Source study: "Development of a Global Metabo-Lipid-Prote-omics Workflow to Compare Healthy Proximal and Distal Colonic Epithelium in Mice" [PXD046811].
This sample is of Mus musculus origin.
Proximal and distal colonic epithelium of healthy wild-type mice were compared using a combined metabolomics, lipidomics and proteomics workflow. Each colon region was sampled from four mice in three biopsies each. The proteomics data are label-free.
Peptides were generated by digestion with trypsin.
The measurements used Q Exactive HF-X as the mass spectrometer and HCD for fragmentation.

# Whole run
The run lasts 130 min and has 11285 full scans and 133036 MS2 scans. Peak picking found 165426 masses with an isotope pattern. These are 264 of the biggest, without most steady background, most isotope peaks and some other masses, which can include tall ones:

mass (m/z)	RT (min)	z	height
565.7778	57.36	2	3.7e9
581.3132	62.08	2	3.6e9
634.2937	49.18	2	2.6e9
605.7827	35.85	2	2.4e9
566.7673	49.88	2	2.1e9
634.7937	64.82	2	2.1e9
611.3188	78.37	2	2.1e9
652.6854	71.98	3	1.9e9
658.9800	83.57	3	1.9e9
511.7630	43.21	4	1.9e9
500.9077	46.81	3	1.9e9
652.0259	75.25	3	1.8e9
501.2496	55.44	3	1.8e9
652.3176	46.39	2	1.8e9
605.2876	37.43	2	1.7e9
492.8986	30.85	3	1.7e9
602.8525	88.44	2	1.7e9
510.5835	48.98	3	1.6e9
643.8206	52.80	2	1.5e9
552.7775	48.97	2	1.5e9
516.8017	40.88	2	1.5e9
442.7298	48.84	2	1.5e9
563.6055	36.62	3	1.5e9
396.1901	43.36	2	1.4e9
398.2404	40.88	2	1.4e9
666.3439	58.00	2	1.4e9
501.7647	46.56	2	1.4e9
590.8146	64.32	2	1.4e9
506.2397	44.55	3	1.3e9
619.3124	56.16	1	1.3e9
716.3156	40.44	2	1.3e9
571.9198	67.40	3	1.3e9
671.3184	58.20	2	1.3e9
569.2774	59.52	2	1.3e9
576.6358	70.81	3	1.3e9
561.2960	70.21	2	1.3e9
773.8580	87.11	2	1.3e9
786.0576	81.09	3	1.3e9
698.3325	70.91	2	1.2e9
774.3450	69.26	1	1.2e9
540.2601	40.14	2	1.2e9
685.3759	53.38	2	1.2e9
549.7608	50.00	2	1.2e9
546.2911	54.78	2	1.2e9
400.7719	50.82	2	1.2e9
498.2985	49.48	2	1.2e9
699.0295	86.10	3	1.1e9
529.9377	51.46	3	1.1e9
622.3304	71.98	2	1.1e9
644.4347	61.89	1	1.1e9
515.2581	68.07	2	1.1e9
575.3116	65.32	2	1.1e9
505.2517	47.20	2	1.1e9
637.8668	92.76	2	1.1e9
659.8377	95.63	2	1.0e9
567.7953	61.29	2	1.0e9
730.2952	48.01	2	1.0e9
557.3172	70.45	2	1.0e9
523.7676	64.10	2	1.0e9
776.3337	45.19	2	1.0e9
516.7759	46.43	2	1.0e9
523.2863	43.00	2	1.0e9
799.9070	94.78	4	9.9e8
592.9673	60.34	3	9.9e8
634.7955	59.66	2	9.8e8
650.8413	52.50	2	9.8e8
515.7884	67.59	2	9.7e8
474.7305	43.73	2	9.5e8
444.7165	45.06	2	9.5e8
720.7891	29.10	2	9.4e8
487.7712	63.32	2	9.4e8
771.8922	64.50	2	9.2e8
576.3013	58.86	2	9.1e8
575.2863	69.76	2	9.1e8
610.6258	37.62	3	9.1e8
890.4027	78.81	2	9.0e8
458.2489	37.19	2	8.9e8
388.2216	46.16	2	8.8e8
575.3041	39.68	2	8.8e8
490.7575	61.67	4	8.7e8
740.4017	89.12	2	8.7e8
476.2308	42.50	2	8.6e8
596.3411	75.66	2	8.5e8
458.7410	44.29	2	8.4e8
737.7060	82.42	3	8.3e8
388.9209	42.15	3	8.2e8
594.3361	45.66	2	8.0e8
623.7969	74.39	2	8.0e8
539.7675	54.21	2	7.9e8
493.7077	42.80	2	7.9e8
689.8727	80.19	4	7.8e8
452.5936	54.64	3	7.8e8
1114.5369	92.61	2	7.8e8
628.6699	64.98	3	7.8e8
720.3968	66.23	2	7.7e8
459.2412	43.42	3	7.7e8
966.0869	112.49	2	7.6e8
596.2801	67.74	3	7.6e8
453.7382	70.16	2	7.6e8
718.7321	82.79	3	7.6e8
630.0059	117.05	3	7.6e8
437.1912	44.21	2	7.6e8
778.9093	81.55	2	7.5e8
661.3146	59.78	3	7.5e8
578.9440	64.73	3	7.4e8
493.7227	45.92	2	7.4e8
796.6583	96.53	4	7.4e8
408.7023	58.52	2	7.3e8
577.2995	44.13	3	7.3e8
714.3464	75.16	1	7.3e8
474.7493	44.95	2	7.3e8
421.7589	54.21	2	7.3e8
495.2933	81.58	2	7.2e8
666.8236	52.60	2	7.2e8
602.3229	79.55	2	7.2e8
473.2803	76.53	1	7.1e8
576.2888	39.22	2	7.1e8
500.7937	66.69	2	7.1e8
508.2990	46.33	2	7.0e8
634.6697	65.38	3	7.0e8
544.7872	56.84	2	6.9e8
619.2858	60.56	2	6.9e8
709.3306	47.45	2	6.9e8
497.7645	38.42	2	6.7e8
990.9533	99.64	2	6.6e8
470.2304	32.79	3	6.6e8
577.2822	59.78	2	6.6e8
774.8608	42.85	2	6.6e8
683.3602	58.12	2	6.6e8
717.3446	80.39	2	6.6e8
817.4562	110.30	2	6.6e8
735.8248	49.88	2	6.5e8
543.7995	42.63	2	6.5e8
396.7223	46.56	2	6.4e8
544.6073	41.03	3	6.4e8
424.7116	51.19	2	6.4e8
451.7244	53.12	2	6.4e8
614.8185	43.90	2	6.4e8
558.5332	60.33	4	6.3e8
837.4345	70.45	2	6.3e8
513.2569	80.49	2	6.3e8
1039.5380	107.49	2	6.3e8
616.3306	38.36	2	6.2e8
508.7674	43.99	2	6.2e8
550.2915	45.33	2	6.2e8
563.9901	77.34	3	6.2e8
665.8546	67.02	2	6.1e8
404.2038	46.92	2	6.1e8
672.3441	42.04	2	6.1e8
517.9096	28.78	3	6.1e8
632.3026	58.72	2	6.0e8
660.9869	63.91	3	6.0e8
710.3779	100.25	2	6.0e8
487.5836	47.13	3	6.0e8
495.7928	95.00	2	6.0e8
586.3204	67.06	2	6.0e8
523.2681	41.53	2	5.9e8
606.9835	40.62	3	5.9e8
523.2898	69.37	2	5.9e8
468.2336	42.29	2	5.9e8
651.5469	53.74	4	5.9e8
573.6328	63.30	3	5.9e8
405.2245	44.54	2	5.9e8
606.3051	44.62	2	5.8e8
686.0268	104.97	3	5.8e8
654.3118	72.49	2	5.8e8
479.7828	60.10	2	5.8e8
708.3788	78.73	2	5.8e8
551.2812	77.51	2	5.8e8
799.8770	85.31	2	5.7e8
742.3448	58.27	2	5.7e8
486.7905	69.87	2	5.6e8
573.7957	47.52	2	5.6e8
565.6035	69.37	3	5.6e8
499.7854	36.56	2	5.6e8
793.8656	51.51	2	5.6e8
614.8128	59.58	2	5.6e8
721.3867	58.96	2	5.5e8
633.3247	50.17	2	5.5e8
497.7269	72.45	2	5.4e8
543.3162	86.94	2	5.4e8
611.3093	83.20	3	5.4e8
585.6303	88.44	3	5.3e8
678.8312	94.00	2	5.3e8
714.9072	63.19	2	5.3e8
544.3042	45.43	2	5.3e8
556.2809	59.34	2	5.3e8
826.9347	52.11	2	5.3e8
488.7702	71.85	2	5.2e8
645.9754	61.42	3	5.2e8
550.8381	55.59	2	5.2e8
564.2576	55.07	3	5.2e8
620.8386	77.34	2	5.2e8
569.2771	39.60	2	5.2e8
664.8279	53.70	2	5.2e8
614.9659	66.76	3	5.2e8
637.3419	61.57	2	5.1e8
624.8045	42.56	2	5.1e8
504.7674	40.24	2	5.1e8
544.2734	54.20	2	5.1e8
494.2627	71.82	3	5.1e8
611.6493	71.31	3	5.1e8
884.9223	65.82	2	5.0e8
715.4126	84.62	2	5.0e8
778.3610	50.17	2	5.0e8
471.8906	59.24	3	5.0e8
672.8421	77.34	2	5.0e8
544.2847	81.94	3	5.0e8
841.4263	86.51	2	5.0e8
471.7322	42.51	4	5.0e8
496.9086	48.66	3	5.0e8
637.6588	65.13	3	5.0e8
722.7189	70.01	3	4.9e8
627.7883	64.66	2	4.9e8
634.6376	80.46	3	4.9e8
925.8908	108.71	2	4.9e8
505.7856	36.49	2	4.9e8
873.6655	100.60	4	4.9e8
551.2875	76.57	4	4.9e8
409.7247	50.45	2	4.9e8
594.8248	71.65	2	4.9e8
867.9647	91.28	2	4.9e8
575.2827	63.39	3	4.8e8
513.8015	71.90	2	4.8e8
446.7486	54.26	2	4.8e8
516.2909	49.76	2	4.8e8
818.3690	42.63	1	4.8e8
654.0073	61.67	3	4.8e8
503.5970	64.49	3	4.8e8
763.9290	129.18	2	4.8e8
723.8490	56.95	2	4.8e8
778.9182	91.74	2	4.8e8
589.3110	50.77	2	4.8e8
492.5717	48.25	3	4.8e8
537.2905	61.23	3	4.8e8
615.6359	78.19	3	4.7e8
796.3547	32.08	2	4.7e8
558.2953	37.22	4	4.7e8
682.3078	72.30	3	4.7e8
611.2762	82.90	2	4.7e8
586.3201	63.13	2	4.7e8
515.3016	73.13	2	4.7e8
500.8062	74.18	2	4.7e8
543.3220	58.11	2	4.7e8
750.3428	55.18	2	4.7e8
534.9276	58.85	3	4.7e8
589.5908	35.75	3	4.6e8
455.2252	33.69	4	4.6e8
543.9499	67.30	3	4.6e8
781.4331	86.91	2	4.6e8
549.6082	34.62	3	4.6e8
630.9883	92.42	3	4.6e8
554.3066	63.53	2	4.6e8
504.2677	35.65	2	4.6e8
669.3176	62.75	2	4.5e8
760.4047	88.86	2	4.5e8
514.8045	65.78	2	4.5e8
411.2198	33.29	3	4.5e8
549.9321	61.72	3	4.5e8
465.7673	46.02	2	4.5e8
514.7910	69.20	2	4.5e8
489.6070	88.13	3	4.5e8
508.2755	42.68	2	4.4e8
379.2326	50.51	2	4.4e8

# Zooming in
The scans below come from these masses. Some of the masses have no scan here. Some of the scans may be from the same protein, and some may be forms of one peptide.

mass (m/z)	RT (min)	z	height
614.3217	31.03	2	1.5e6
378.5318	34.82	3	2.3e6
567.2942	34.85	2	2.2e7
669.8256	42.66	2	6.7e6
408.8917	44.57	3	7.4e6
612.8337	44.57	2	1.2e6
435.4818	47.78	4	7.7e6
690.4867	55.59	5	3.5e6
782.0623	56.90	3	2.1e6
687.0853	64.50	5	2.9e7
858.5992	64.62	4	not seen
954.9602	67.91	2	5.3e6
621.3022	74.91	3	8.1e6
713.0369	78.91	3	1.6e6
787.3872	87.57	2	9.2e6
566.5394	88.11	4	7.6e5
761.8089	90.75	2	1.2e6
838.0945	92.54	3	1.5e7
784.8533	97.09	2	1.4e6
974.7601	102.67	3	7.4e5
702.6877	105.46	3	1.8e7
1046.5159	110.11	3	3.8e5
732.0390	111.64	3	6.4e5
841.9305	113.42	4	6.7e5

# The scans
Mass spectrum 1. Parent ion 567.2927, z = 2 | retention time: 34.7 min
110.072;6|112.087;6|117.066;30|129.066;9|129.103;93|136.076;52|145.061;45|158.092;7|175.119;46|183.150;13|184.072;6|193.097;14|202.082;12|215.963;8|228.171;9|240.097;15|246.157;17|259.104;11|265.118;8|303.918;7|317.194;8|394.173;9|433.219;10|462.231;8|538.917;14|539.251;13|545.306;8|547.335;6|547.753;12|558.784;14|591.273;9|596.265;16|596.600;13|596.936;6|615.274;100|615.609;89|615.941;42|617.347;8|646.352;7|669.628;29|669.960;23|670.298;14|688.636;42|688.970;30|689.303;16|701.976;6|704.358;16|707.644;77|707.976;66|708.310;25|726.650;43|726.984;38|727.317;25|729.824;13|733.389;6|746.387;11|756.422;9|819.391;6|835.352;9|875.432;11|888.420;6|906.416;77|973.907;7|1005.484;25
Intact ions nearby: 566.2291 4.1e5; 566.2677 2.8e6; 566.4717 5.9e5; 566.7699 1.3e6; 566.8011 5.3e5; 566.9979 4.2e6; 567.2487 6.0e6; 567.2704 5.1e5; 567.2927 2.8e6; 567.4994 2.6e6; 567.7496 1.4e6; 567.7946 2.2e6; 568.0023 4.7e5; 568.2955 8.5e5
Peak annotations: y1 +R (175.119); y2 +A (246.157); y4 +SE (462.231); y5 +E (591.273); y6 +L (704.358); y7 +D (819.391); y8 +S (906.416); y9 +V (1005.484); b2 +KV (228.171); y1-NH3 (158.092); precursor-NH3²⁺ (558.784); imm R-NH3 (112.087)
Possible sequences:
1. KVSDLESEAR [99%]
Source protein: Laminin subunit gamma-1 (Lamc1, P02468)

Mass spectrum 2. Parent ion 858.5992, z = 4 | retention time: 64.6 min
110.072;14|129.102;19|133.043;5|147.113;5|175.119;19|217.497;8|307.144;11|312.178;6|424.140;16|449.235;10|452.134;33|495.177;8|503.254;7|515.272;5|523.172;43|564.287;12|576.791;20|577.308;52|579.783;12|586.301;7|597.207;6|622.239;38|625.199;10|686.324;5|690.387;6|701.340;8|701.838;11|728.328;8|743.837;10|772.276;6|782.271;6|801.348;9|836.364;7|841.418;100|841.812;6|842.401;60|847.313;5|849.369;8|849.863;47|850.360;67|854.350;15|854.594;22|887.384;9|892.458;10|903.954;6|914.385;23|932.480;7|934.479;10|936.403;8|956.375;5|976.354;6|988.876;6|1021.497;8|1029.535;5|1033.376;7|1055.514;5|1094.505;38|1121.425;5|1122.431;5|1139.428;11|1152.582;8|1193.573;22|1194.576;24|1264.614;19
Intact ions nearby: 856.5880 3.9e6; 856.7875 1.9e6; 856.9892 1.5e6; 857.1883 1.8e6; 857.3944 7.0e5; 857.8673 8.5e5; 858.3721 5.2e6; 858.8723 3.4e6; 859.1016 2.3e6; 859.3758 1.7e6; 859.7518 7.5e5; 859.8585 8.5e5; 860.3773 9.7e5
Peak annotations: y1 +K (147.113); y2 +C[Carbamidomethyl] (307.144); y8 (892.458); y9 +E (1021.497); y10²⁺ +H (579.783); y12²⁺ +C[Carbamidomethyl]H (728.328); y15²⁺ +PC[Carbamidomethyl]D (914.385); y23³⁺ (887.384); y24³⁺ +F (936.403); b5 (625.199); b6 +F (772.276); b8 +GF (976.354); b9 +G (1033.376); b17²⁺ (988.876); b21³⁺ (847.313); y1-H2O (129.102); a1 (133.043); a5 (597.207); precursor-NH3⁴⁺ (854.350); imm H (110.072); precursor-NH3⁴⁺ M+1 (854.594)
Possible sequences:
1. C[Carbamidomethyl]ETN[Ammonia-loss]HFGFGPEGC[Carbamidomethyl]KPC[Carbamidomethyl]DC[Carbamidomethyl]HHEGSLSLQC[Carbamidomethyl]K [35%]
2. another sequence or form [65%]
Source protein: Laminin subunit gamma-1 (Lamc1, P02468), if the peptide is right

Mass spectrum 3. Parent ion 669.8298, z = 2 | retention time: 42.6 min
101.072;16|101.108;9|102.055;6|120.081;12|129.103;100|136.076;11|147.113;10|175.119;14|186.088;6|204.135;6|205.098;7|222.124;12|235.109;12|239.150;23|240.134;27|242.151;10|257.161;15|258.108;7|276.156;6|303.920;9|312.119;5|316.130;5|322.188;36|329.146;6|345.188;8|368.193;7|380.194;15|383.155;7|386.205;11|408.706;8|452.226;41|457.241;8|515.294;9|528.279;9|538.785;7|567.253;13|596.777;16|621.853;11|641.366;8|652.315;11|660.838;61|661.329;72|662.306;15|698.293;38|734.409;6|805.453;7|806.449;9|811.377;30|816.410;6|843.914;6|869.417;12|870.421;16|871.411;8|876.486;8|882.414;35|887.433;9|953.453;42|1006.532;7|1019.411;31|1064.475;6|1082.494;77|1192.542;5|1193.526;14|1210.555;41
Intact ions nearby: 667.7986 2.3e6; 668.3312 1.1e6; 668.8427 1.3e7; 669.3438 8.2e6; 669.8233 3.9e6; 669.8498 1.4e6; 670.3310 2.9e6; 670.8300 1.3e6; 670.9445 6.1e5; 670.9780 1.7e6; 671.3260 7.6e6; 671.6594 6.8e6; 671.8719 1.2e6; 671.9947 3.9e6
Peak annotations: y1 +R (175.119); y3 +YN (452.226); y4 +D (567.253); y5 +M (698.293); y6 +I (811.377); y7 +A (882.414); y8 +A (953.453); y9 +E (1082.494); y10 +Q (1210.555); b2 +KQ (257.161); b3 +E (386.205); b4 +A (457.241); b5 +A (528.279); b6 +I (641.366); b8 +MD (887.433); y10-H2O (1192.542); y10-NH3 (1193.526); y10-H2O²⁺ (596.777); b2-H2O (239.150); b2-NH3 (240.134); b3-H2O (368.193); b8-H2O (869.417); a1 (101.108); internal QE (258.108); internal QEA (329.146); imm Q (101.072); imm E (102.055); imm Y (136.076)
Possible sequences:
1. KQEAAIMDYNR [99%]
Source protein: Laminin subunit gamma-1 (Lamc1, P02468)

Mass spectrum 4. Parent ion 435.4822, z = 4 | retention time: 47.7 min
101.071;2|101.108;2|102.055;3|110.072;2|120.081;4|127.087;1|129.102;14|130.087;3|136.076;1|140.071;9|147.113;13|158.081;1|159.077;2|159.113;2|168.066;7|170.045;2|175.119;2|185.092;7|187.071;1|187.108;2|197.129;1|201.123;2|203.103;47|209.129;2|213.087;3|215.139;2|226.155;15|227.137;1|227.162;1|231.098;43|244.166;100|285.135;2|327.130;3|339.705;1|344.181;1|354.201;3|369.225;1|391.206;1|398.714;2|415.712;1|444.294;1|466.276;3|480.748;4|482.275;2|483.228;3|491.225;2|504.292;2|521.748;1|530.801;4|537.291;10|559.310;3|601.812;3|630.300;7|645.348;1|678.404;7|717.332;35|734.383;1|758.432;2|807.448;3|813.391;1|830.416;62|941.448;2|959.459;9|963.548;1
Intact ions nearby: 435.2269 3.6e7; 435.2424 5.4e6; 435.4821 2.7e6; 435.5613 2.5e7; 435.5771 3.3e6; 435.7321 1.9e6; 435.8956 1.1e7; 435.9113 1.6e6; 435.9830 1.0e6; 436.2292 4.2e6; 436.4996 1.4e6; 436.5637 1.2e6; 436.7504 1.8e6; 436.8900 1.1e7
Peak annotations: y1 +R (175.119); y3 +YK (466.276); y13⁴⁺ (398.714); b2 +FH (285.135); imm K (101.108); imm E (102.055); imm H (110.072); imm F (120.081); imm Y (136.076)
Possible sequences:
1. FHTSRPESFAIYKR [60%]
2. another sequence or form [40%]
Source protein: Laminin subunit gamma-1 (Lamc1, P02468) (or a close relative), if the peptide is right

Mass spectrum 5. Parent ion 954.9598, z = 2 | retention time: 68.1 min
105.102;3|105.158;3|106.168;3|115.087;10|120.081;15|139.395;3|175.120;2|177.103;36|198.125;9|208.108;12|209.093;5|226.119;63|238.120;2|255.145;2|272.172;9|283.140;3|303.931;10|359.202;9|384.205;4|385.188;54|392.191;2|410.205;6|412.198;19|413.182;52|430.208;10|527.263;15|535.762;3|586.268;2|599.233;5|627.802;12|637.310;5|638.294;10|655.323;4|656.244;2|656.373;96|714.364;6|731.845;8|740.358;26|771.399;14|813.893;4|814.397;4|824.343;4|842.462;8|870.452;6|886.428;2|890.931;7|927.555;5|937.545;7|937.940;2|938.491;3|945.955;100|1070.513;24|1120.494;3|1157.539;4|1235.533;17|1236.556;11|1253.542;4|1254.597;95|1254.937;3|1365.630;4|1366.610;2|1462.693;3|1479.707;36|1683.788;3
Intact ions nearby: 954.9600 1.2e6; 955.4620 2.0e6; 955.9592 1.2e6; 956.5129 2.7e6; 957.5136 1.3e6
Peak annotations: y1 +R (175.120); y2 +P (272.172); y3 +S (359.202); y6 +PSL (656.373); y7 +D (771.399); y8 +D (886.428); y10 +PS (1070.513); y10²⁺ (535.762); y11 +S (1157.539); y12 +P (1254.597); y12²⁺ (627.802); y14 +PQ (1479.707); y14²⁺ (740.358); y15²⁺ +F (813.893); y16 +G (1683.788); y17²⁺ +P (890.931); b2 +QP (226.119); b3 +G (283.140); b4 +F (430.208); b5 +P (527.263); b6 +Q (655.323); b12 (1253.542); y13-NH3 (1365.630); y14-NH3 (1462.693); y14-NH3²⁺ (731.845); b2-H2O (208.108); b2-NH3 (209.093); b4-H2O (412.198); b4-NH3 (413.182); b6-H2O (637.310); b6-NH3 (638.294); b12-H2O (1235.533); a2 (198.125); a3 (255.145); precursor-H2O²⁺ (945.955); internal PQPS (410.205); internal PSPSDD (599.233); imm F (120.081); y15²⁺ M+1 (814.397)
Possible sequences:
1. QPGFPQPSPSDDPSLSPR [99%]
Source protein: Protein phosphatase 1 regulatory subunit 14A (Ppp1r14a, Q91VC7)

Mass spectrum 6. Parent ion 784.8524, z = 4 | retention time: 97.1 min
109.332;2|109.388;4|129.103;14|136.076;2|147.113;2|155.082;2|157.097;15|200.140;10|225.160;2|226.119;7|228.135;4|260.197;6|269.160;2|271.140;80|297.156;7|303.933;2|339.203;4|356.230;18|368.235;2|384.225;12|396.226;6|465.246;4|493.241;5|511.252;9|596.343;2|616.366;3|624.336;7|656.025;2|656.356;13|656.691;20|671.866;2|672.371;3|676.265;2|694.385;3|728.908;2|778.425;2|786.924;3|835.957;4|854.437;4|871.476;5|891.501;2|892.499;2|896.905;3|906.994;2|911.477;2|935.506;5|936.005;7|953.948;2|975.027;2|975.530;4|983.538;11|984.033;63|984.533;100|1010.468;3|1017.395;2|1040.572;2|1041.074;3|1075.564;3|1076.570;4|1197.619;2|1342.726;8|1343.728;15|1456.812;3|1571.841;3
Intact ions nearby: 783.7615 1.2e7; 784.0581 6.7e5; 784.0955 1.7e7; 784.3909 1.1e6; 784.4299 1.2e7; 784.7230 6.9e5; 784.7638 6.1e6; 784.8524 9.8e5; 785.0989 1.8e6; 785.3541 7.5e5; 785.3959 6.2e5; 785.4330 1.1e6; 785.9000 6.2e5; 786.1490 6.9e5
Peak annotations: y14²⁺ (896.905); y16²⁺ +NI (1010.468); b6 (676.265); b9 +PDE (1017.395)
Possible sequences:
1. GRESDMPDEVNIDELLELDSEEERC[Carbamidomethyl]R isolated at M+1 [60%]
2. another sequence or form [40%]
Source protein: Protein phosphatase 1 regulatory subunit 14A (Ppp1r14a, Q91VC7), if the peptide is right

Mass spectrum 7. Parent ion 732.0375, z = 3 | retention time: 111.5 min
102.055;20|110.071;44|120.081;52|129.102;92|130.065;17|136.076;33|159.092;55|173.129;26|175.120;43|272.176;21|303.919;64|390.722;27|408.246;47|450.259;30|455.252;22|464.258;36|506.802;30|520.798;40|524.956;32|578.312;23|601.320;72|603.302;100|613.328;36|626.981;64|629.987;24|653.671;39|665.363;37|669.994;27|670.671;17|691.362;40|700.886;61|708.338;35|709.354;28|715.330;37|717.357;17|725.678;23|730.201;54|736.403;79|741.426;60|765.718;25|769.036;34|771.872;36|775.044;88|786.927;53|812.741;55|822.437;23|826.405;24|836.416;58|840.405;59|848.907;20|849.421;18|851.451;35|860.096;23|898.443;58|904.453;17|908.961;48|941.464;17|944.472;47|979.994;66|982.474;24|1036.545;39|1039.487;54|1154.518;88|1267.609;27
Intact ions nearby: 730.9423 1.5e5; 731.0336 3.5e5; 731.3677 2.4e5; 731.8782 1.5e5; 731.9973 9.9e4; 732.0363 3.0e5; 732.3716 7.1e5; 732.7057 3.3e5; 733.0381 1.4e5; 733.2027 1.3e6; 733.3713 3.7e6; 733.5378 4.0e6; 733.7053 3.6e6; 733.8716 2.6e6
Peak annotations: y1 +R (175.120); y5 (709.354); y6 +L (822.437); y7 +C[Carbamidomethyl] (982.474); y8 +G (1039.487); y9 +D (1154.518); y10 +I (1267.609); b5 (613.328); b6 +K (741.426); b7²⁺ +W (464.258); b8²⁺ +I (520.798); b9²⁺ +D (578.312); b7-H2O²⁺ (455.252); imm E (102.055); imm Y (136.076); imm W (159.092)
Possible sequences:
1. RLDVEKWIDGC[Carbamidomethyl]LEELYR [99%]
Source protein: Protein phosphatase 1 regulatory subunit 14A (Ppp1r14a, Q91VC7)

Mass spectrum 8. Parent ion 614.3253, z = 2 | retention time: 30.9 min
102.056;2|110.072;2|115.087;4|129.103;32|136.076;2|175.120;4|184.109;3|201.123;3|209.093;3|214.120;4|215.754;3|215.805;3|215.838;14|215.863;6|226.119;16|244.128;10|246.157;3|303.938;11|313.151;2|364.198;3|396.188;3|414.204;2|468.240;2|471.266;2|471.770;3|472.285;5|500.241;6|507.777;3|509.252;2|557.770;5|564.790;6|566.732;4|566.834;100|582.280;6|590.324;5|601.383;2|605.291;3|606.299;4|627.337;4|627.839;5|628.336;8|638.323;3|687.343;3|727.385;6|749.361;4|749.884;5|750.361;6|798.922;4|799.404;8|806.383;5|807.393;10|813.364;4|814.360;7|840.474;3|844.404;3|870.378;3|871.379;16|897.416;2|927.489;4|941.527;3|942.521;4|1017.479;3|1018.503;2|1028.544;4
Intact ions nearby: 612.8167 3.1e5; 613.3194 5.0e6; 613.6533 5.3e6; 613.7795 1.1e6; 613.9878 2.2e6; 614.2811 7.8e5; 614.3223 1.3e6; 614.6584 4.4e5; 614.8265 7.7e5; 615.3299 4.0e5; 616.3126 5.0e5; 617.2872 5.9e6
Peak annotations: y1 +R (175.120); y5 (590.324); y6 +H (727.385); y6²⁺ (364.198); y7 +L (840.474); y8 +S (927.489); y9²⁺ +S (507.777); y10²⁺ +N (564.790); b2 +VN (214.120); b6 (638.323); imm H (110.072)
Possible sequences:
1. VNSSLHSQISR [90%]
Source protein: Laminin subunit gamma-1 (Lamc1, P02468)

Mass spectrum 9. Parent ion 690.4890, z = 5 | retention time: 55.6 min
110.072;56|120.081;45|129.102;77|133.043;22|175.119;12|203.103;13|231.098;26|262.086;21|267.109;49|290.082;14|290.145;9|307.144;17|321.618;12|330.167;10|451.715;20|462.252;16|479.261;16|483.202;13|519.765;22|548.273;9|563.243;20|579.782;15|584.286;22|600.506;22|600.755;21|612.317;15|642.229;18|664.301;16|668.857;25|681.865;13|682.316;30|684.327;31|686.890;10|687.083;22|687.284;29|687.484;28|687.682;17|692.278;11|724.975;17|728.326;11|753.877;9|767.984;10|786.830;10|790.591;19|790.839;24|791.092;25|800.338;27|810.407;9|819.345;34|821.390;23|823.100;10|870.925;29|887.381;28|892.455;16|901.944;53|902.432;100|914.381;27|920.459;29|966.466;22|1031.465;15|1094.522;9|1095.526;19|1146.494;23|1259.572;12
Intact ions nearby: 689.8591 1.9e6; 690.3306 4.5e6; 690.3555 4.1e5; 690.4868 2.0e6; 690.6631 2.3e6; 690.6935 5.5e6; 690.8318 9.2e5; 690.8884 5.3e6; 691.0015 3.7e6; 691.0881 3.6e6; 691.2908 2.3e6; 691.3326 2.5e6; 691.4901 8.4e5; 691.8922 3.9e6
Peak annotations: y2 +C[Carbamidomethyl]K (307.144); y8 (892.455); y10²⁺ +HE (579.782); y12²⁺ +C[Carbamidomethyl]H (728.326); y15²⁺ +PC[Carbamidomethyl]D (914.381); y18³⁺ +GC[Carbamidomethyl]K (724.975); y19³⁺ +E (767.984); y20³⁺ +P (800.338); y21³⁺ +G (819.345); y23³⁺ +GF (887.381); b2 +C[Carbamidomethyl]E (290.082); b5 +TNH (642.229); b5²⁺ (321.618); y1-H2O (129.102); a1 (133.043); a2 (262.086); precursor-H2O⁵⁺ (686.890); precursor-NH3⁵⁺ (687.083); imm H (110.072); imm F (120.081); precursor-NH3⁵⁺ M+1 (687.284); precursor-NH3⁵⁺ M+2 (687.484); precursor-NH3⁵⁺ M+3 (687.682)
Possible sequences:
1. C[Carbamidomethyl]ETNHFGFGPEGC[Carbamidomethyl]KPC[Carbamidomethyl]DC[Carbamidomethyl]HHEGSLSLQC[Carbamidomethyl]K [90%]
Source protein: Laminin subunit gamma-1 (Lamc1, P02468)

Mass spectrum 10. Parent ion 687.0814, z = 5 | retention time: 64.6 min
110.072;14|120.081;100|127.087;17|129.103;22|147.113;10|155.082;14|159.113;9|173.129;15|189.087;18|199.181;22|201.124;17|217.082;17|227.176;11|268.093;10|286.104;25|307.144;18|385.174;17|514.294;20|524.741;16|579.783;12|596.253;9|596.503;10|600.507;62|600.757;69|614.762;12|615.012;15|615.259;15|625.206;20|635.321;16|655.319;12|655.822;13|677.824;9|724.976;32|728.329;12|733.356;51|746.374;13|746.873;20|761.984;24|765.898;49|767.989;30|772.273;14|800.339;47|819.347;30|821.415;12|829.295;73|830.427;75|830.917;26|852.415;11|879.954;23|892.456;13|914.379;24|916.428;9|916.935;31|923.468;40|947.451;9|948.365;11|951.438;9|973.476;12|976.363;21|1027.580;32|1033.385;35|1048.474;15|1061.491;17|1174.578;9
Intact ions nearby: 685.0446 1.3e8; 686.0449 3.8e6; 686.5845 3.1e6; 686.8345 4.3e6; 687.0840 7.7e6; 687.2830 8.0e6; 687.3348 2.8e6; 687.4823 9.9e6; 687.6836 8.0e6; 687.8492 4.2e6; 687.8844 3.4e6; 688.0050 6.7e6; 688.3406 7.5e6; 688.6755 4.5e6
Against scan 9, the neutral mass is about 17.04 Da lighter. The peaks in common include that scan's y8, y10²⁺, y12²⁺, y15²⁺, y18³⁺, y19³⁺, y20³⁺ and y21³⁺. Moved by the same mass: scan 9's b5 to 625.206.
Peak annotations: y1 +K (147.113); y2 +C[Carbamidomethyl] (307.144); y5 +SLQ (635.321); y8 +GSL (892.456); y10²⁺ +HE (579.783); y12²⁺ +C[Carbamidomethyl]H (728.329); y15²⁺ +PC[Carbamidomethyl]D (914.379); y18³⁺ +GC[Carbamidomethyl]K (724.976); y19³⁺ +E (767.989); y20³⁺ +P (800.339); y21³⁺ +G (819.347); b5 (625.206); b6 +F (772.273); b7 +G (829.295); b8 +F (976.363); b9 +G (1033.385); y1-H2O (129.103); a8 (948.365); imm H (110.072); imm F (120.081)
Possible sequences:
1. C[Pyro-carbamidomethyl]ETNHFGFGPEGC[Carbamidomethyl]KPC[Carbamidomethyl]DC[Carbamidomethyl]HHEGSLSLQC[Carbamidomethyl]K [70%]
2. another sequence or form [30%]
Source protein: Laminin subunit gamma-1 (Lamc1, P02468), if the peptide is right

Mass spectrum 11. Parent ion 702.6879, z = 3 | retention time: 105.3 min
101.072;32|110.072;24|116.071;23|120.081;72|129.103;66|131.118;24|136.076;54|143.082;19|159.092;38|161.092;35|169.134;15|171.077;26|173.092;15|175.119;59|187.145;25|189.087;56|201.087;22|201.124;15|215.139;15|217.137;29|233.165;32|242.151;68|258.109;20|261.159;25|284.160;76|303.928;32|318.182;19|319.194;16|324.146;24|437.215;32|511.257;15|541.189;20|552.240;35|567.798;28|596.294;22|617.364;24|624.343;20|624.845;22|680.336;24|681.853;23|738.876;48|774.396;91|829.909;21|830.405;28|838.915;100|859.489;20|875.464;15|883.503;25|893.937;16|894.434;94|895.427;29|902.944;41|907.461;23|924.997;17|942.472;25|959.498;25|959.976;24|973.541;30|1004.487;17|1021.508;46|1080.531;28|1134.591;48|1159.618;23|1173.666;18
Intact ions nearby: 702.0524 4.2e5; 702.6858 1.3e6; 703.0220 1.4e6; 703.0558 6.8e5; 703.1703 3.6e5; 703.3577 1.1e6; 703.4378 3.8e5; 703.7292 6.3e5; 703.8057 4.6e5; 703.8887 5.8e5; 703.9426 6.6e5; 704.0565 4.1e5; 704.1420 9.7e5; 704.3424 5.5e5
Peak annotations: y1 +R (175.119); y3 +FD (437.215); y4 +D (552.240); y5 +K (680.336); y7 +NL (907.461); y8 +N (1021.508); y8²⁺ (511.257); y9 +L (1134.591); y9²⁺ (567.798); y10²⁺ +I (624.343); y11²⁺ +D (681.853); y12²⁺ +N (738.876); y13²⁺ +A (774.396); y14²⁺ +E (838.915); y15²⁺ +Q (902.944); y16²⁺ +L (959.498); b2 +ST (189.087); y8-NH3 (1004.487); y14-H2O²⁺ (829.909); y14-NH3²⁺ (830.405); y15-H2O²⁺ (893.937); y15-NH3²⁺ (894.434); b2-H2O (171.077); b3-H2O (284.160); a2 (161.092); internal EA-CO (173.092); internal TL-CO (187.145); internal EA (201.087); internal TL (215.139); internal LQ (242.151); internal QE (258.109); imm Q (101.072); imm F (120.081); y10²⁺ M+1 (624.845)
Possible sequences:
1. STLQEANDILNNLKDFDR [99%]
Source protein: Laminin subunit gamma-1 (Lamc1, P02468)

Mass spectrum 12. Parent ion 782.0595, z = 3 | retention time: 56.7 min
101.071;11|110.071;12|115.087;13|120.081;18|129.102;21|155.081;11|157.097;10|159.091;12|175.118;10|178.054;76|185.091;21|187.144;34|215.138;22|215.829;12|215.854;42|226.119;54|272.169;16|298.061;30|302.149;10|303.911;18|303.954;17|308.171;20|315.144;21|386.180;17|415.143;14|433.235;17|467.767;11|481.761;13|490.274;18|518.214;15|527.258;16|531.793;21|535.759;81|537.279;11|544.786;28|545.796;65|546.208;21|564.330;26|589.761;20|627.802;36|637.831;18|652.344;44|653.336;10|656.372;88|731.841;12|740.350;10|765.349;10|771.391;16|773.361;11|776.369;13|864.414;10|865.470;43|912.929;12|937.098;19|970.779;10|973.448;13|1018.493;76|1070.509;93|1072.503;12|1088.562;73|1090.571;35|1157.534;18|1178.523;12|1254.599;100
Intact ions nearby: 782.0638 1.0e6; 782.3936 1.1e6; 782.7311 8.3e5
Relative to scan 5, this peptide measures about 435.25 Da heavier. Shared peaks include scan 5's y6, y7, y10, y10²⁺, y11, y12, y12²⁺ and y14²⁺. Moved by the same mass: scan 5's b4 to 865.470 (b8 here), b6 to 1090.571 (b10 here).
Peak annotations: y1 +R (175.118); y2 +P (272.169); y6 (656.372); y7 +D (771.391); y9 +SD (973.448); y10 +P (1070.509); y10²⁺ (535.759); y11 +S (1157.534); y12 +P (1254.599); y12²⁺ (627.802); y14²⁺ +PQ (740.350); b3 +GLH (308.171); b5 +KQ (564.330); b8 +PGF (865.470); b8²⁺ (433.235); b9²⁺ +P (481.761); b10 +Q (1090.571); b10²⁺ (545.796); b12²⁺ +PS (637.831); y14-NH3²⁺ (731.841); b10-NH3²⁺ (537.279); internal PG (155.081); internal PS-CO (157.097); internal PS (185.091); internal QP (226.119); internal PGF (302.149); internal PSDD (415.143); internal PGFPQ (527.258); imm Q (101.071); imm H (110.071); imm F (120.081)
Possible sequences:
1. GLHKQPGFPQPSPSDDPSLSPR [99%]
Source protein: Protein phosphatase 1 regulatory subunit 14A (Ppp1r14a, Q91VC7)

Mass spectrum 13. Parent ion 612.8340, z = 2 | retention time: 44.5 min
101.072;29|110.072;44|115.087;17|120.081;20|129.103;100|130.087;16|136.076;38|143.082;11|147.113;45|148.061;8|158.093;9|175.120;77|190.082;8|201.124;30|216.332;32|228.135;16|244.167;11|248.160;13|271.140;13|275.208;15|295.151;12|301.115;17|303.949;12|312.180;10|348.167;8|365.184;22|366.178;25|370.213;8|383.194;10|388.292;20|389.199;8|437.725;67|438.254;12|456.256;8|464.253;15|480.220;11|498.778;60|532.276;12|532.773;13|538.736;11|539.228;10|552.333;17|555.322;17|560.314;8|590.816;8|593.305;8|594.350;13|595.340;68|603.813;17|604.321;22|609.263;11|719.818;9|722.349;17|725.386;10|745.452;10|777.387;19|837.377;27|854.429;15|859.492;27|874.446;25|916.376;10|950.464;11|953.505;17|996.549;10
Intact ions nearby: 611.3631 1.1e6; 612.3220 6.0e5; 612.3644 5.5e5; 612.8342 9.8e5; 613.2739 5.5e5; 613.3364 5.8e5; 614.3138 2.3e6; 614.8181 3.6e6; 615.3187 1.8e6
Peak annotations: y1 +K (147.113); y2 +K (275.208); y3 +I (388.292); y6 +LED (745.452); y7 +N (859.492); y8 +H (996.549); y8²⁺ (498.778); y9²⁺ +I (555.322); b3 +DIH (366.178); b4 +N (480.220); b5 +L (593.305); b6 +E (722.349); b7 +D (837.377); b8 +I (950.464); y1-H2O (129.103); y1-NH3 (130.087); b3-H2O (348.167); a2 (201.124); precursor-NH3²⁺ (604.321); imm H (110.072)
Possible sequences:
1. DIHNLEDIKK [99%]
Source protein: Laminin subunit gamma-1 (Lamc1, P02468)

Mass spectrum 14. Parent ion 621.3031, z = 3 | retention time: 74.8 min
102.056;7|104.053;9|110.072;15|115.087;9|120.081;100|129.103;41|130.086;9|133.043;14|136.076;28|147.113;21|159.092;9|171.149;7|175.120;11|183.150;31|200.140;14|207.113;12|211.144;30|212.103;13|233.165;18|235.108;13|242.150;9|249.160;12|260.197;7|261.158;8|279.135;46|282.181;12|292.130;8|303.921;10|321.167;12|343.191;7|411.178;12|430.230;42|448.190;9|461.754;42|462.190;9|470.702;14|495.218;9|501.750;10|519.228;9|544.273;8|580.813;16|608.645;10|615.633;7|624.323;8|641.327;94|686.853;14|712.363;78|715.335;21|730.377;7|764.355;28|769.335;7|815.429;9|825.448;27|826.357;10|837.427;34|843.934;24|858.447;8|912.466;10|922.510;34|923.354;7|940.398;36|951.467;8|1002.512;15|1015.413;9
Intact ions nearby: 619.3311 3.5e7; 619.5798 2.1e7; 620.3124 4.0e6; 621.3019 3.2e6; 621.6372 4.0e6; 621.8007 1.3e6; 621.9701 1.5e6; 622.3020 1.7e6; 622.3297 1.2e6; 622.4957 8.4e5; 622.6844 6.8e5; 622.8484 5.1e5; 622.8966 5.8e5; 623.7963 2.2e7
Peak annotations: y1 +K (147.113); y4 +PAD (430.230); y5 +N (544.273); y6 +P (641.327); y6²⁺ (321.167); y7 +A (712.363); y8 +L (825.448); y9 +P (922.510); y9²⁺ (461.754); b6 (769.335); b7 +G (826.357); b8 +N (940.398); b8²⁺ (470.702); b9²⁺ +P (519.228); y1-H2O (129.103); y1-NH3 (130.086); b8-NH3²⁺ (462.190); a1 (133.043); precursor-NH3³⁺ (615.633); internal PL-CO (183.150); internal PL (211.144); internal NP (212.103); internal PLA (282.181); internal PNPAD (495.218); imm E (102.056); imm F (120.081)
Possible sequences:
1. C[Carbamidomethyl]KEGFFGNPLAPNPADK [99%]
Source protein: Laminin subunit gamma-1 (Lamc1, P02468)

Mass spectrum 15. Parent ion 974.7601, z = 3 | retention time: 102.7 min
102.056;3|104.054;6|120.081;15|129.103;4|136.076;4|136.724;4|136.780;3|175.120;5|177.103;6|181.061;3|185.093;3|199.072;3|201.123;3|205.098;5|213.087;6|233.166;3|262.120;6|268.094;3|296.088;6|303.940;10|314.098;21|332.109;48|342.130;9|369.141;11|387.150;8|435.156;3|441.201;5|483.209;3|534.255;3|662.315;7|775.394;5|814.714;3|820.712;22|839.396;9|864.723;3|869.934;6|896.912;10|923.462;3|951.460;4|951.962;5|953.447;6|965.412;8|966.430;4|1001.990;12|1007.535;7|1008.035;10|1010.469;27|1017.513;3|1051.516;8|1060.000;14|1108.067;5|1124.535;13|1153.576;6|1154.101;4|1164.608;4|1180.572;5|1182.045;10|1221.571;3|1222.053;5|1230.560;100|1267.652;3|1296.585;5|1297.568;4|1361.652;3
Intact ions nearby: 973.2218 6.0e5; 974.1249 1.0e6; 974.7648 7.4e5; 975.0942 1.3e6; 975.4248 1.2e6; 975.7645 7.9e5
Peak annotations: y1 +R (175.120); y7 (965.412); y7²⁺ (483.209); y13²⁺ (839.396); y14²⁺ +D (896.912); y15²⁺ +I (953.447); y16²⁺ +N (1010.469); y17²⁺ +V (1060.000); y18²⁺ +E (1124.535); y19²⁺ +D (1182.045); y20²⁺ +P (1230.560); b3 +ESD (332.109); y20-H2O²⁺ (1221.571); y20-NH3²⁺ (1222.053); b2-H2O (199.072); b3-H2O (314.098); a1 (102.056); internal PD-CO (185.093); internal PD (213.087); internal PDE (342.130); internal PDEV (441.201); imm M (104.054)
Possible sequences:
1. ESDMPDEVNIDELLELDSEEERC[Carbamidomethyl]R [90%]
Source protein: Protein phosphatase 1 regulatory subunit 14A (Ppp1r14a, Q91VC7)

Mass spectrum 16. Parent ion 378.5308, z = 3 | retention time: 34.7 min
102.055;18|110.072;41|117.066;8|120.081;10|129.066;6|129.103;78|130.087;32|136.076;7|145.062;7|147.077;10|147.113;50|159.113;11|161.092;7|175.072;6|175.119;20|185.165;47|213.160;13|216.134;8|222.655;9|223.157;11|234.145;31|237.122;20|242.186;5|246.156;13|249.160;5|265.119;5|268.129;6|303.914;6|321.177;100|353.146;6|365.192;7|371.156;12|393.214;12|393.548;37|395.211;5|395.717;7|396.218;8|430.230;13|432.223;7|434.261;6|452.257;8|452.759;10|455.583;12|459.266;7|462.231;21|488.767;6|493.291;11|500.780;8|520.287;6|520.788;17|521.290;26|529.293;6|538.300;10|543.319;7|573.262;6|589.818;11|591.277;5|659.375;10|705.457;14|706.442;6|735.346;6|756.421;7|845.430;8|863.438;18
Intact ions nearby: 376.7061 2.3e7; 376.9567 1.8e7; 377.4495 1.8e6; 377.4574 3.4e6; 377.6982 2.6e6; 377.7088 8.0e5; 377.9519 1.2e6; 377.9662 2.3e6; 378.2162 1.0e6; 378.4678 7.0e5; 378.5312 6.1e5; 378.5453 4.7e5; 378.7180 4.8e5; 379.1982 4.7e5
Same neutral mass as scan 1, at another charge and at about the same time. Shared peaks include scan 1's y1, y2, y4 and y5.
Peak annotations: y1 +R (175.119); y2 +A (246.156); y4 +SE (462.231); y5 +E (591.277); b4 (430.230); b5 +L (543.319); y5-H2O (573.262); imm E (102.055)
Possible sequences:
1. KVSDLESEAR [90%]
Source protein: Laminin subunit gamma-1 (Lamc1, P02468)

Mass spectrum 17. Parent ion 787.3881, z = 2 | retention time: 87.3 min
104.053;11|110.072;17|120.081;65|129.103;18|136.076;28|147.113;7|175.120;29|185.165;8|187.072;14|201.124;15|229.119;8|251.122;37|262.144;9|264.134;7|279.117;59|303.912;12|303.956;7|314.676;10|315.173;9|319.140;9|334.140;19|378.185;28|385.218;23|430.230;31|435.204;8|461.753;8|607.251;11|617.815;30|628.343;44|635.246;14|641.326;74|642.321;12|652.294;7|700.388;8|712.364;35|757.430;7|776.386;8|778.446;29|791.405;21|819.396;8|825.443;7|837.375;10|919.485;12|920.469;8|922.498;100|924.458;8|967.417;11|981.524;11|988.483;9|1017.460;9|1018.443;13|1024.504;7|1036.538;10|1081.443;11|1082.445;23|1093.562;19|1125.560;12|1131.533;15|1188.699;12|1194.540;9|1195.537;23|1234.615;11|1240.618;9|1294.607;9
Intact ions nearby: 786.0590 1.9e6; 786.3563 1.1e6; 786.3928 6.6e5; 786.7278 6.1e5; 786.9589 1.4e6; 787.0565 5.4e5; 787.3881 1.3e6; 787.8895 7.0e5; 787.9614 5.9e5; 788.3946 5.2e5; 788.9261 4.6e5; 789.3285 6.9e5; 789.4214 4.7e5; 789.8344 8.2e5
Against scan 14, this peptide measures about 288.13 Da lighter. The peaks in common include that scan's y1, y4, y6, y7, y8, y9 and y9²⁺.
Peak annotations: y1 +K (147.113); y2 +D (262.144); y4 +PA (430.230); y6 +PN (641.326); y7 +A (712.364); y8 +L (825.443); y9 +P (922.498); y9²⁺ (461.753); y10 +N (1036.538); y11 +G (1093.562); y12 +F (1240.618); b2 +EG (187.072); b3 +F (334.140); y1-H2O (129.103); b6-NH3 (635.246); internal FGN (319.140); imm F (120.081)
Possible sequences:
1. EGFFGNPLAPNPADK [99%]
Source protein: Laminin subunit gamma-1 (Lamc1, P02468)

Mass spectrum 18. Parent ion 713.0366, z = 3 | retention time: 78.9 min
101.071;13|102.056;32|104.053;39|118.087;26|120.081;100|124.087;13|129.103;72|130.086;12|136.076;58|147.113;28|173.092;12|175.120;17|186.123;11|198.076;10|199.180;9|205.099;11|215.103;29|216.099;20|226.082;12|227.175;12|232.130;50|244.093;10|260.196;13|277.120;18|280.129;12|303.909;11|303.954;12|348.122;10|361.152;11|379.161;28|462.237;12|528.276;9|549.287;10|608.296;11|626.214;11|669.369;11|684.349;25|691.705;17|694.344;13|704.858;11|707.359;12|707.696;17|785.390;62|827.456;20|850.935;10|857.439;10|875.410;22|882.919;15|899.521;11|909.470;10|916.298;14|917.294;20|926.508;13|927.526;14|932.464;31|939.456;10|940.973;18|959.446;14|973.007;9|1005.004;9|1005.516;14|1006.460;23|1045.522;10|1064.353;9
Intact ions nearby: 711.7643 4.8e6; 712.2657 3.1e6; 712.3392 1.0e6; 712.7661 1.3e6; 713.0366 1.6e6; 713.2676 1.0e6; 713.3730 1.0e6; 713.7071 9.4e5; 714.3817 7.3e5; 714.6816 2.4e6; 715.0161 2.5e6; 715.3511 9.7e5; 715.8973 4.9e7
Peak annotations: y1 +K (147.113); y2 +I (260.196); y16²⁺ (940.973); y17²⁺ +Q (1005.004); b5 (528.276); b15²⁺ (882.919); b16²⁺ +I (939.456); y1-H2O (129.103); y1-NH3 (130.086); y16-NH3²⁺ (932.464); y17-CH4SO²⁺ (973.007); precursor-CH4SO³⁺ (691.705); precursor-NH3³⁺ (707.359); imm Q (101.071); imm E (102.056); imm M (104.053); imm Y (136.076); precursor-NH3³⁺ M+1 (707.696)
Possible sequences:
1. KQEAAIM[Oxidation]DYNRDIAEIIK [85%]
2. another sequence or form [15%]
Source protein: Laminin subunit gamma-1 (Lamc1, P02468)

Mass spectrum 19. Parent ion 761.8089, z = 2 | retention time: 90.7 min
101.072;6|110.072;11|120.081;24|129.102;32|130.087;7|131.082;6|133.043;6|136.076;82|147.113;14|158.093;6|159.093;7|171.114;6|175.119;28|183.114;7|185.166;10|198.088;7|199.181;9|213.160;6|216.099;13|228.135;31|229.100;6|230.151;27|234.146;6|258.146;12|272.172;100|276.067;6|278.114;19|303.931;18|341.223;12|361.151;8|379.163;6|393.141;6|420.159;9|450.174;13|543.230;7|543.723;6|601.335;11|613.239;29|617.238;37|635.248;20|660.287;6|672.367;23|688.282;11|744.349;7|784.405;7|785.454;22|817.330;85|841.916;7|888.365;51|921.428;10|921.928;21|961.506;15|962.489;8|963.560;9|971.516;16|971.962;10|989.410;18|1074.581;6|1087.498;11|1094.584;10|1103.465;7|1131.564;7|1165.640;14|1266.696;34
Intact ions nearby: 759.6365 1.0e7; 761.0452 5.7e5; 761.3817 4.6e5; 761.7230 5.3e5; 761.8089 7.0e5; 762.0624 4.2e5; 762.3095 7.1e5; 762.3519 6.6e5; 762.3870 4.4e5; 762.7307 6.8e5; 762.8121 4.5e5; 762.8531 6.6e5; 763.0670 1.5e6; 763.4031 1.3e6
Peak annotations: y1 +R (175.119); y3 +C[Carbamidomethyl]D (450.174); y4 +Y (613.239); y6 +GF (817.330); y7 +A (888.365); y8 +T (989.410); y9 +N (1103.465); b3 +C[Pyro-carbamidomethyl]IY (420.159); b5 +NT (635.248); y1-NH3 (158.093); y9-H2O²⁺ (543.230); y9-NH3²⁺ (543.723); b5-H2O (617.238); b6-H2O (688.282); a2 (229.100); internal NT-H2O (198.088); internal NT (216.099); internal C[Carbamidomethyl]D (276.067); internal YN (278.114); internal YNT-H2O (361.151); internal YNT (379.163); imm F (120.081); imm C(cam) (133.043); imm Y (136.076)
Possible sequences:
1. C[Pyro-carbamidomethyl]IYNTAGFYC[Carbamidomethyl]DR [70%]
2. another sequence or form [30%]
Source protein: Laminin subunit gamma-1 (Lamc1, P02468), if the peptide is right

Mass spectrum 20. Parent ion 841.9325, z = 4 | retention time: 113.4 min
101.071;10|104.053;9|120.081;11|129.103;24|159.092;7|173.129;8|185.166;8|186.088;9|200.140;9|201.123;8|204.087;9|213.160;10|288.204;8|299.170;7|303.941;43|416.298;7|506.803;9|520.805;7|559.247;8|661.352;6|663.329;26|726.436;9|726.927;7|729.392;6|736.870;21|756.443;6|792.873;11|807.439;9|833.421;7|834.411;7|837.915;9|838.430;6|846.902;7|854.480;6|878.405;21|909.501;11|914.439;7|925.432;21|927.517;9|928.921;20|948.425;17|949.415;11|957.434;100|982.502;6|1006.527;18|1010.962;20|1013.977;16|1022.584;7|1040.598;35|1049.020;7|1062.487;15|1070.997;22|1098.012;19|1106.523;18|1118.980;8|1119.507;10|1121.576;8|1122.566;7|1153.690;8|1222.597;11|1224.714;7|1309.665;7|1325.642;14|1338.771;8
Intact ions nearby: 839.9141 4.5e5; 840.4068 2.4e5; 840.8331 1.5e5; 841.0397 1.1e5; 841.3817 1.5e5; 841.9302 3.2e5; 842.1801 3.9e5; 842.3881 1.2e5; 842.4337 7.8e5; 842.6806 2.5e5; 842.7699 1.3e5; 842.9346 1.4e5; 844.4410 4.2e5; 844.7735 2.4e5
Peak annotations: y3 +RLK (416.298); y6 +FED (807.439); y8 +QA (1006.527); y9 +D (1121.576); y10 +T (1222.597); y11²⁺ +V (661.352); y15²⁺ (878.405); y16²⁺ +T (928.921); y17²⁺ +G (957.434); y18²⁺ +L (1013.977); y19²⁺ +N (1070.997); y20²⁺ +A (1106.523); b8 (927.517); b9 +L (1040.598); b9²⁺ (520.805); b10 +I (1153.690); b11 +A (1224.714); b12 +N (1338.771); b13²⁺ +L (726.436); b21²⁺ (1122.566); y1-H2O (129.103); y3-NH3²⁺ (200.140); y17-CH4SO²⁺ (925.432); y17-H2O²⁺ (948.425); y19-NH3²⁺ (1062.487); y20-NH3²⁺ (1098.012); b8-H2O (909.501); b9-H2O (1022.584); internal SL-CO (173.129); internal AN (186.088); internal SL (201.123); internal IAN (299.170); imm Q (101.071); imm M (104.053); imm F (120.081)
Possible sequences:
1. VKLQELESLIANLGTGDDM[Oxidation]VTDQAFEDRLK [90%]
Source protein: Laminin subunit gamma-1 (Lamc1, P02468)

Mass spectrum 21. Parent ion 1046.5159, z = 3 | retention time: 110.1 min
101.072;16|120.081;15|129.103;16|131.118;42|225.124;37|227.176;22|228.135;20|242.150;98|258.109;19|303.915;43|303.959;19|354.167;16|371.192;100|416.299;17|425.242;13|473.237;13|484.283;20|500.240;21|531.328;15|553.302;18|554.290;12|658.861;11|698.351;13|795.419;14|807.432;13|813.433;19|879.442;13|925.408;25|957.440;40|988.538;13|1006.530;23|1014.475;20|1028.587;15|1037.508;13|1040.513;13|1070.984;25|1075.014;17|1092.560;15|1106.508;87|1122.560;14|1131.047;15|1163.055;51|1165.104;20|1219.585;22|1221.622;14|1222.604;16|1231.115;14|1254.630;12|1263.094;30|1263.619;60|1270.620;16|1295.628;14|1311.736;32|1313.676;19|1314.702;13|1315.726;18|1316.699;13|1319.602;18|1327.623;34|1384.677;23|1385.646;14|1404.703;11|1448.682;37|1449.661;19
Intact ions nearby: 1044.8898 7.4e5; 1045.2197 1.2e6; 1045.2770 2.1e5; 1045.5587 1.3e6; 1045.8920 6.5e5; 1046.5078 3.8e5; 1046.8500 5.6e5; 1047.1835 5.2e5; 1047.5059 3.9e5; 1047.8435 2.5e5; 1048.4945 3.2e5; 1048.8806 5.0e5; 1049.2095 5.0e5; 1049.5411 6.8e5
Against scan 20, this peptide measures about 227.18 Da lighter. The peaks in common include that scan's y3, y6, y8, y10, y17²⁺, y19²⁺ and y20²⁺. Moved by the same mass: scan 20's b9 to 813.433 (b7 here).
Peak annotations: y3 +RLK (416.299); y4 +D (531.328); y6 +FE (807.432); y8 +QA (1006.530); y10 +TD (1222.604); y17²⁺ (957.440); y19²⁺ +NL (1070.984); y20²⁺ +A (1106.508); y21²⁺ +I (1163.055); y22²⁺ +L (1219.585); y23²⁺ +S (1263.094); y24²⁺ +E (1327.623); y26²⁺ +EL (1448.682); b2 +LQ (242.150); b3 +E (371.192); b4 +L (484.283); b7 +ESL (813.433); y1-H2O (129.103); y8-H2O (988.538); y12-CH4SO (1404.703); y21-CH4SO²⁺ (1131.047); y23-CH4SO²⁺ (1231.115); y24-CH4SO²⁺ (1295.628); b2-NH3 (225.124); b3-NH3 (354.167); b7-H2O (795.419); precursor-H2O³⁺ (1040.513); internal LI (227.176); internal NL (228.135); internal QE (258.109); imm Q (101.072); imm F (120.081)
Possible sequences:
1. LQELESLIANLGTGDDM[Oxidation]VTDQAFEDRLK [99%]
Source protein: Laminin subunit gamma-1 (Lamc1, P02468)

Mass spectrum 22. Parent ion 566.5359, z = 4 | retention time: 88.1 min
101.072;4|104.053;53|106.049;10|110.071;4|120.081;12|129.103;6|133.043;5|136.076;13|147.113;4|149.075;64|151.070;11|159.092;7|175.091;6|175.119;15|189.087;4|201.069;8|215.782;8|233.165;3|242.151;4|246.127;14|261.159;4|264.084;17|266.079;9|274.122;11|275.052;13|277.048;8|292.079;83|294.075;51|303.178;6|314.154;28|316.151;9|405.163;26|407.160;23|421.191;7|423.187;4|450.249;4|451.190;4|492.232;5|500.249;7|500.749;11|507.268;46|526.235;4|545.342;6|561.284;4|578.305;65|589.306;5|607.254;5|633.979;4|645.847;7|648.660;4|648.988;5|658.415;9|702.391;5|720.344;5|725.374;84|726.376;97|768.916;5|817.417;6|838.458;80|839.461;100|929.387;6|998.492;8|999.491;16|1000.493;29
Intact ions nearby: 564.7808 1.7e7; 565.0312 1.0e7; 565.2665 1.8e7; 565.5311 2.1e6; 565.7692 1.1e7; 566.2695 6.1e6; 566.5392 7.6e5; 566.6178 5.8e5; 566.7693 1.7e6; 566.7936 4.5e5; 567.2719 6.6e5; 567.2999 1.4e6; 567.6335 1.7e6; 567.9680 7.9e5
Against scan 11, this peptide measures about 157.07 Da heavier. The peaks in common include scan 11's b2 and y1. Shifted by that mass, divided by the ion's charge: that scan's y12²⁺ to 817.417 (y13²⁺ here).
Peak annotations: y1 +R (175.119); y9²⁺ (589.306); y10²⁺ +L (645.847); y11²⁺ +I (702.391); y13²⁺ +N[Deamidated]D (817.417); b2 +ST (189.087); imm Q (101.072); imm F (120.081)
Possible sequences:
1. STLQEAN[Deamidated]DILNNLKDFDRR [55%]
2. another sequence or form [45%]
Source protein: Laminin subunit gamma-1 (Lamc1, P02468), if the peptide is right

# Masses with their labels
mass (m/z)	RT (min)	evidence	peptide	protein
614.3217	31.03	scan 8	VNSSLHSQISR	Lamc1
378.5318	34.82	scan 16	KVSDLESEAR	Lamc1
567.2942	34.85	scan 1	KVSDLESEAR	Lamc1
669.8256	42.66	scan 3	KQEAAIMDYNR	Lamc1
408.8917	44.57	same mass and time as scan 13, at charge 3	DIHNLEDIKK	Lamc1
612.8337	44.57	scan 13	DIHNLEDIKK	Lamc1
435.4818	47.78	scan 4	FHTSRPESFAIYKR (uncertain)	Lamc1 (or a close relative), if the peptide is right
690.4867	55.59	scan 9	C[Carbamidomethyl]ETNHFGFGPEGC[Carbamidomethyl]KPC[Carbamidomethyl]DC[Carbamidomethyl]HHEGSLSLQC[Carbamidomethyl]K	Lamc1
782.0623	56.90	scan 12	GLHKQPGFPQPSPSDDPSLSPR	Ppp1r14a
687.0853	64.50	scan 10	C[Pyro-carbamidomethyl]ETNHFGFGPEGC[Carbamidomethyl]KPC[Carbamidomethyl]DC[Carbamidomethyl]HHEGSLSLQC[Carbamidomethyl]K (uncertain)	Lamc1, if the peptide is right
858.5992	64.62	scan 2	C[Carbamidomethyl]ETN[Ammonia-loss]HFGFGPEGC[Carbamidomethyl]KPC[Carbamidomethyl]DC[Carbamidomethyl]HHEGSLSLQC[Carbamidomethyl]K (only a guess)	Lamc1, if the peptide is right
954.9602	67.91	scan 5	QPGFPQPSPSDDPSLSPR	Ppp1r14a
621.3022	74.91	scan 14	C[Carbamidomethyl]KEGFFGNPLAPNPADK	Lamc1
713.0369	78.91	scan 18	KQEAAIM[Oxidation]DYNRDIAEIIK	Lamc1
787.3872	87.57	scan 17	EGFFGNPLAPNPADK	Lamc1
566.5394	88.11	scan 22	STLQEAN[Deamidated]DILNNLKDFDRR (uncertain)	Lamc1, if the peptide is right
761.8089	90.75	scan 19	C[Pyro-carbamidomethyl]IYNTAGFYC[Carbamidomethyl]DR (uncertain)	Lamc1, if the peptide is right
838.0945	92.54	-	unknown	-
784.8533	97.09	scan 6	GRESDMPDEVNIDELLELDSEEERC[Carbamidomethyl]R isolated at M+1 (uncertain)	Ppp1r14a, if the peptide is right
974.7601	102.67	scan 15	ESDMPDEVNIDELLELDSEEERC[Carbamidomethyl]R	Ppp1r14a
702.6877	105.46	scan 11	STLQEANDILNNLKDFDR	Lamc1
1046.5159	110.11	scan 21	LQELESLIANLGTGDDM[Oxidation]VTDQAFEDRLK	Lamc1
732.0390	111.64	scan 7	RLDVEKWIDGC[Carbamidomethyl]LEELYR	Ppp1r14a
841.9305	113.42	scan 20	VKLQELESLIANLGTGDDM[Oxidation]VTDQAFEDRLK	Lamc1

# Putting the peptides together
- Scans 1, 3, 8, 9, 11, 13, 14, 16, 17, 18, 20 and 21: 11 peptides of Laminin subunit gamma-1 (Lamc1, P02468). These scans cover residues 862-878, 966-994, 1045-1074, 1104-1114, 1356-1373 and 1555-1592 of its 1607 residues. Scans 2, 4, 10, 19 and 22 may belong here too.
- Scans 5, 7, 12 and 15: 4 peptides of Protein phosphatase 1 regulatory subunit 14A (Ppp1r14a, Q91VC7). These scans cover residues 49-65, 68-91 and 117-138 of its 147 residues. Scan 6 may belong here too.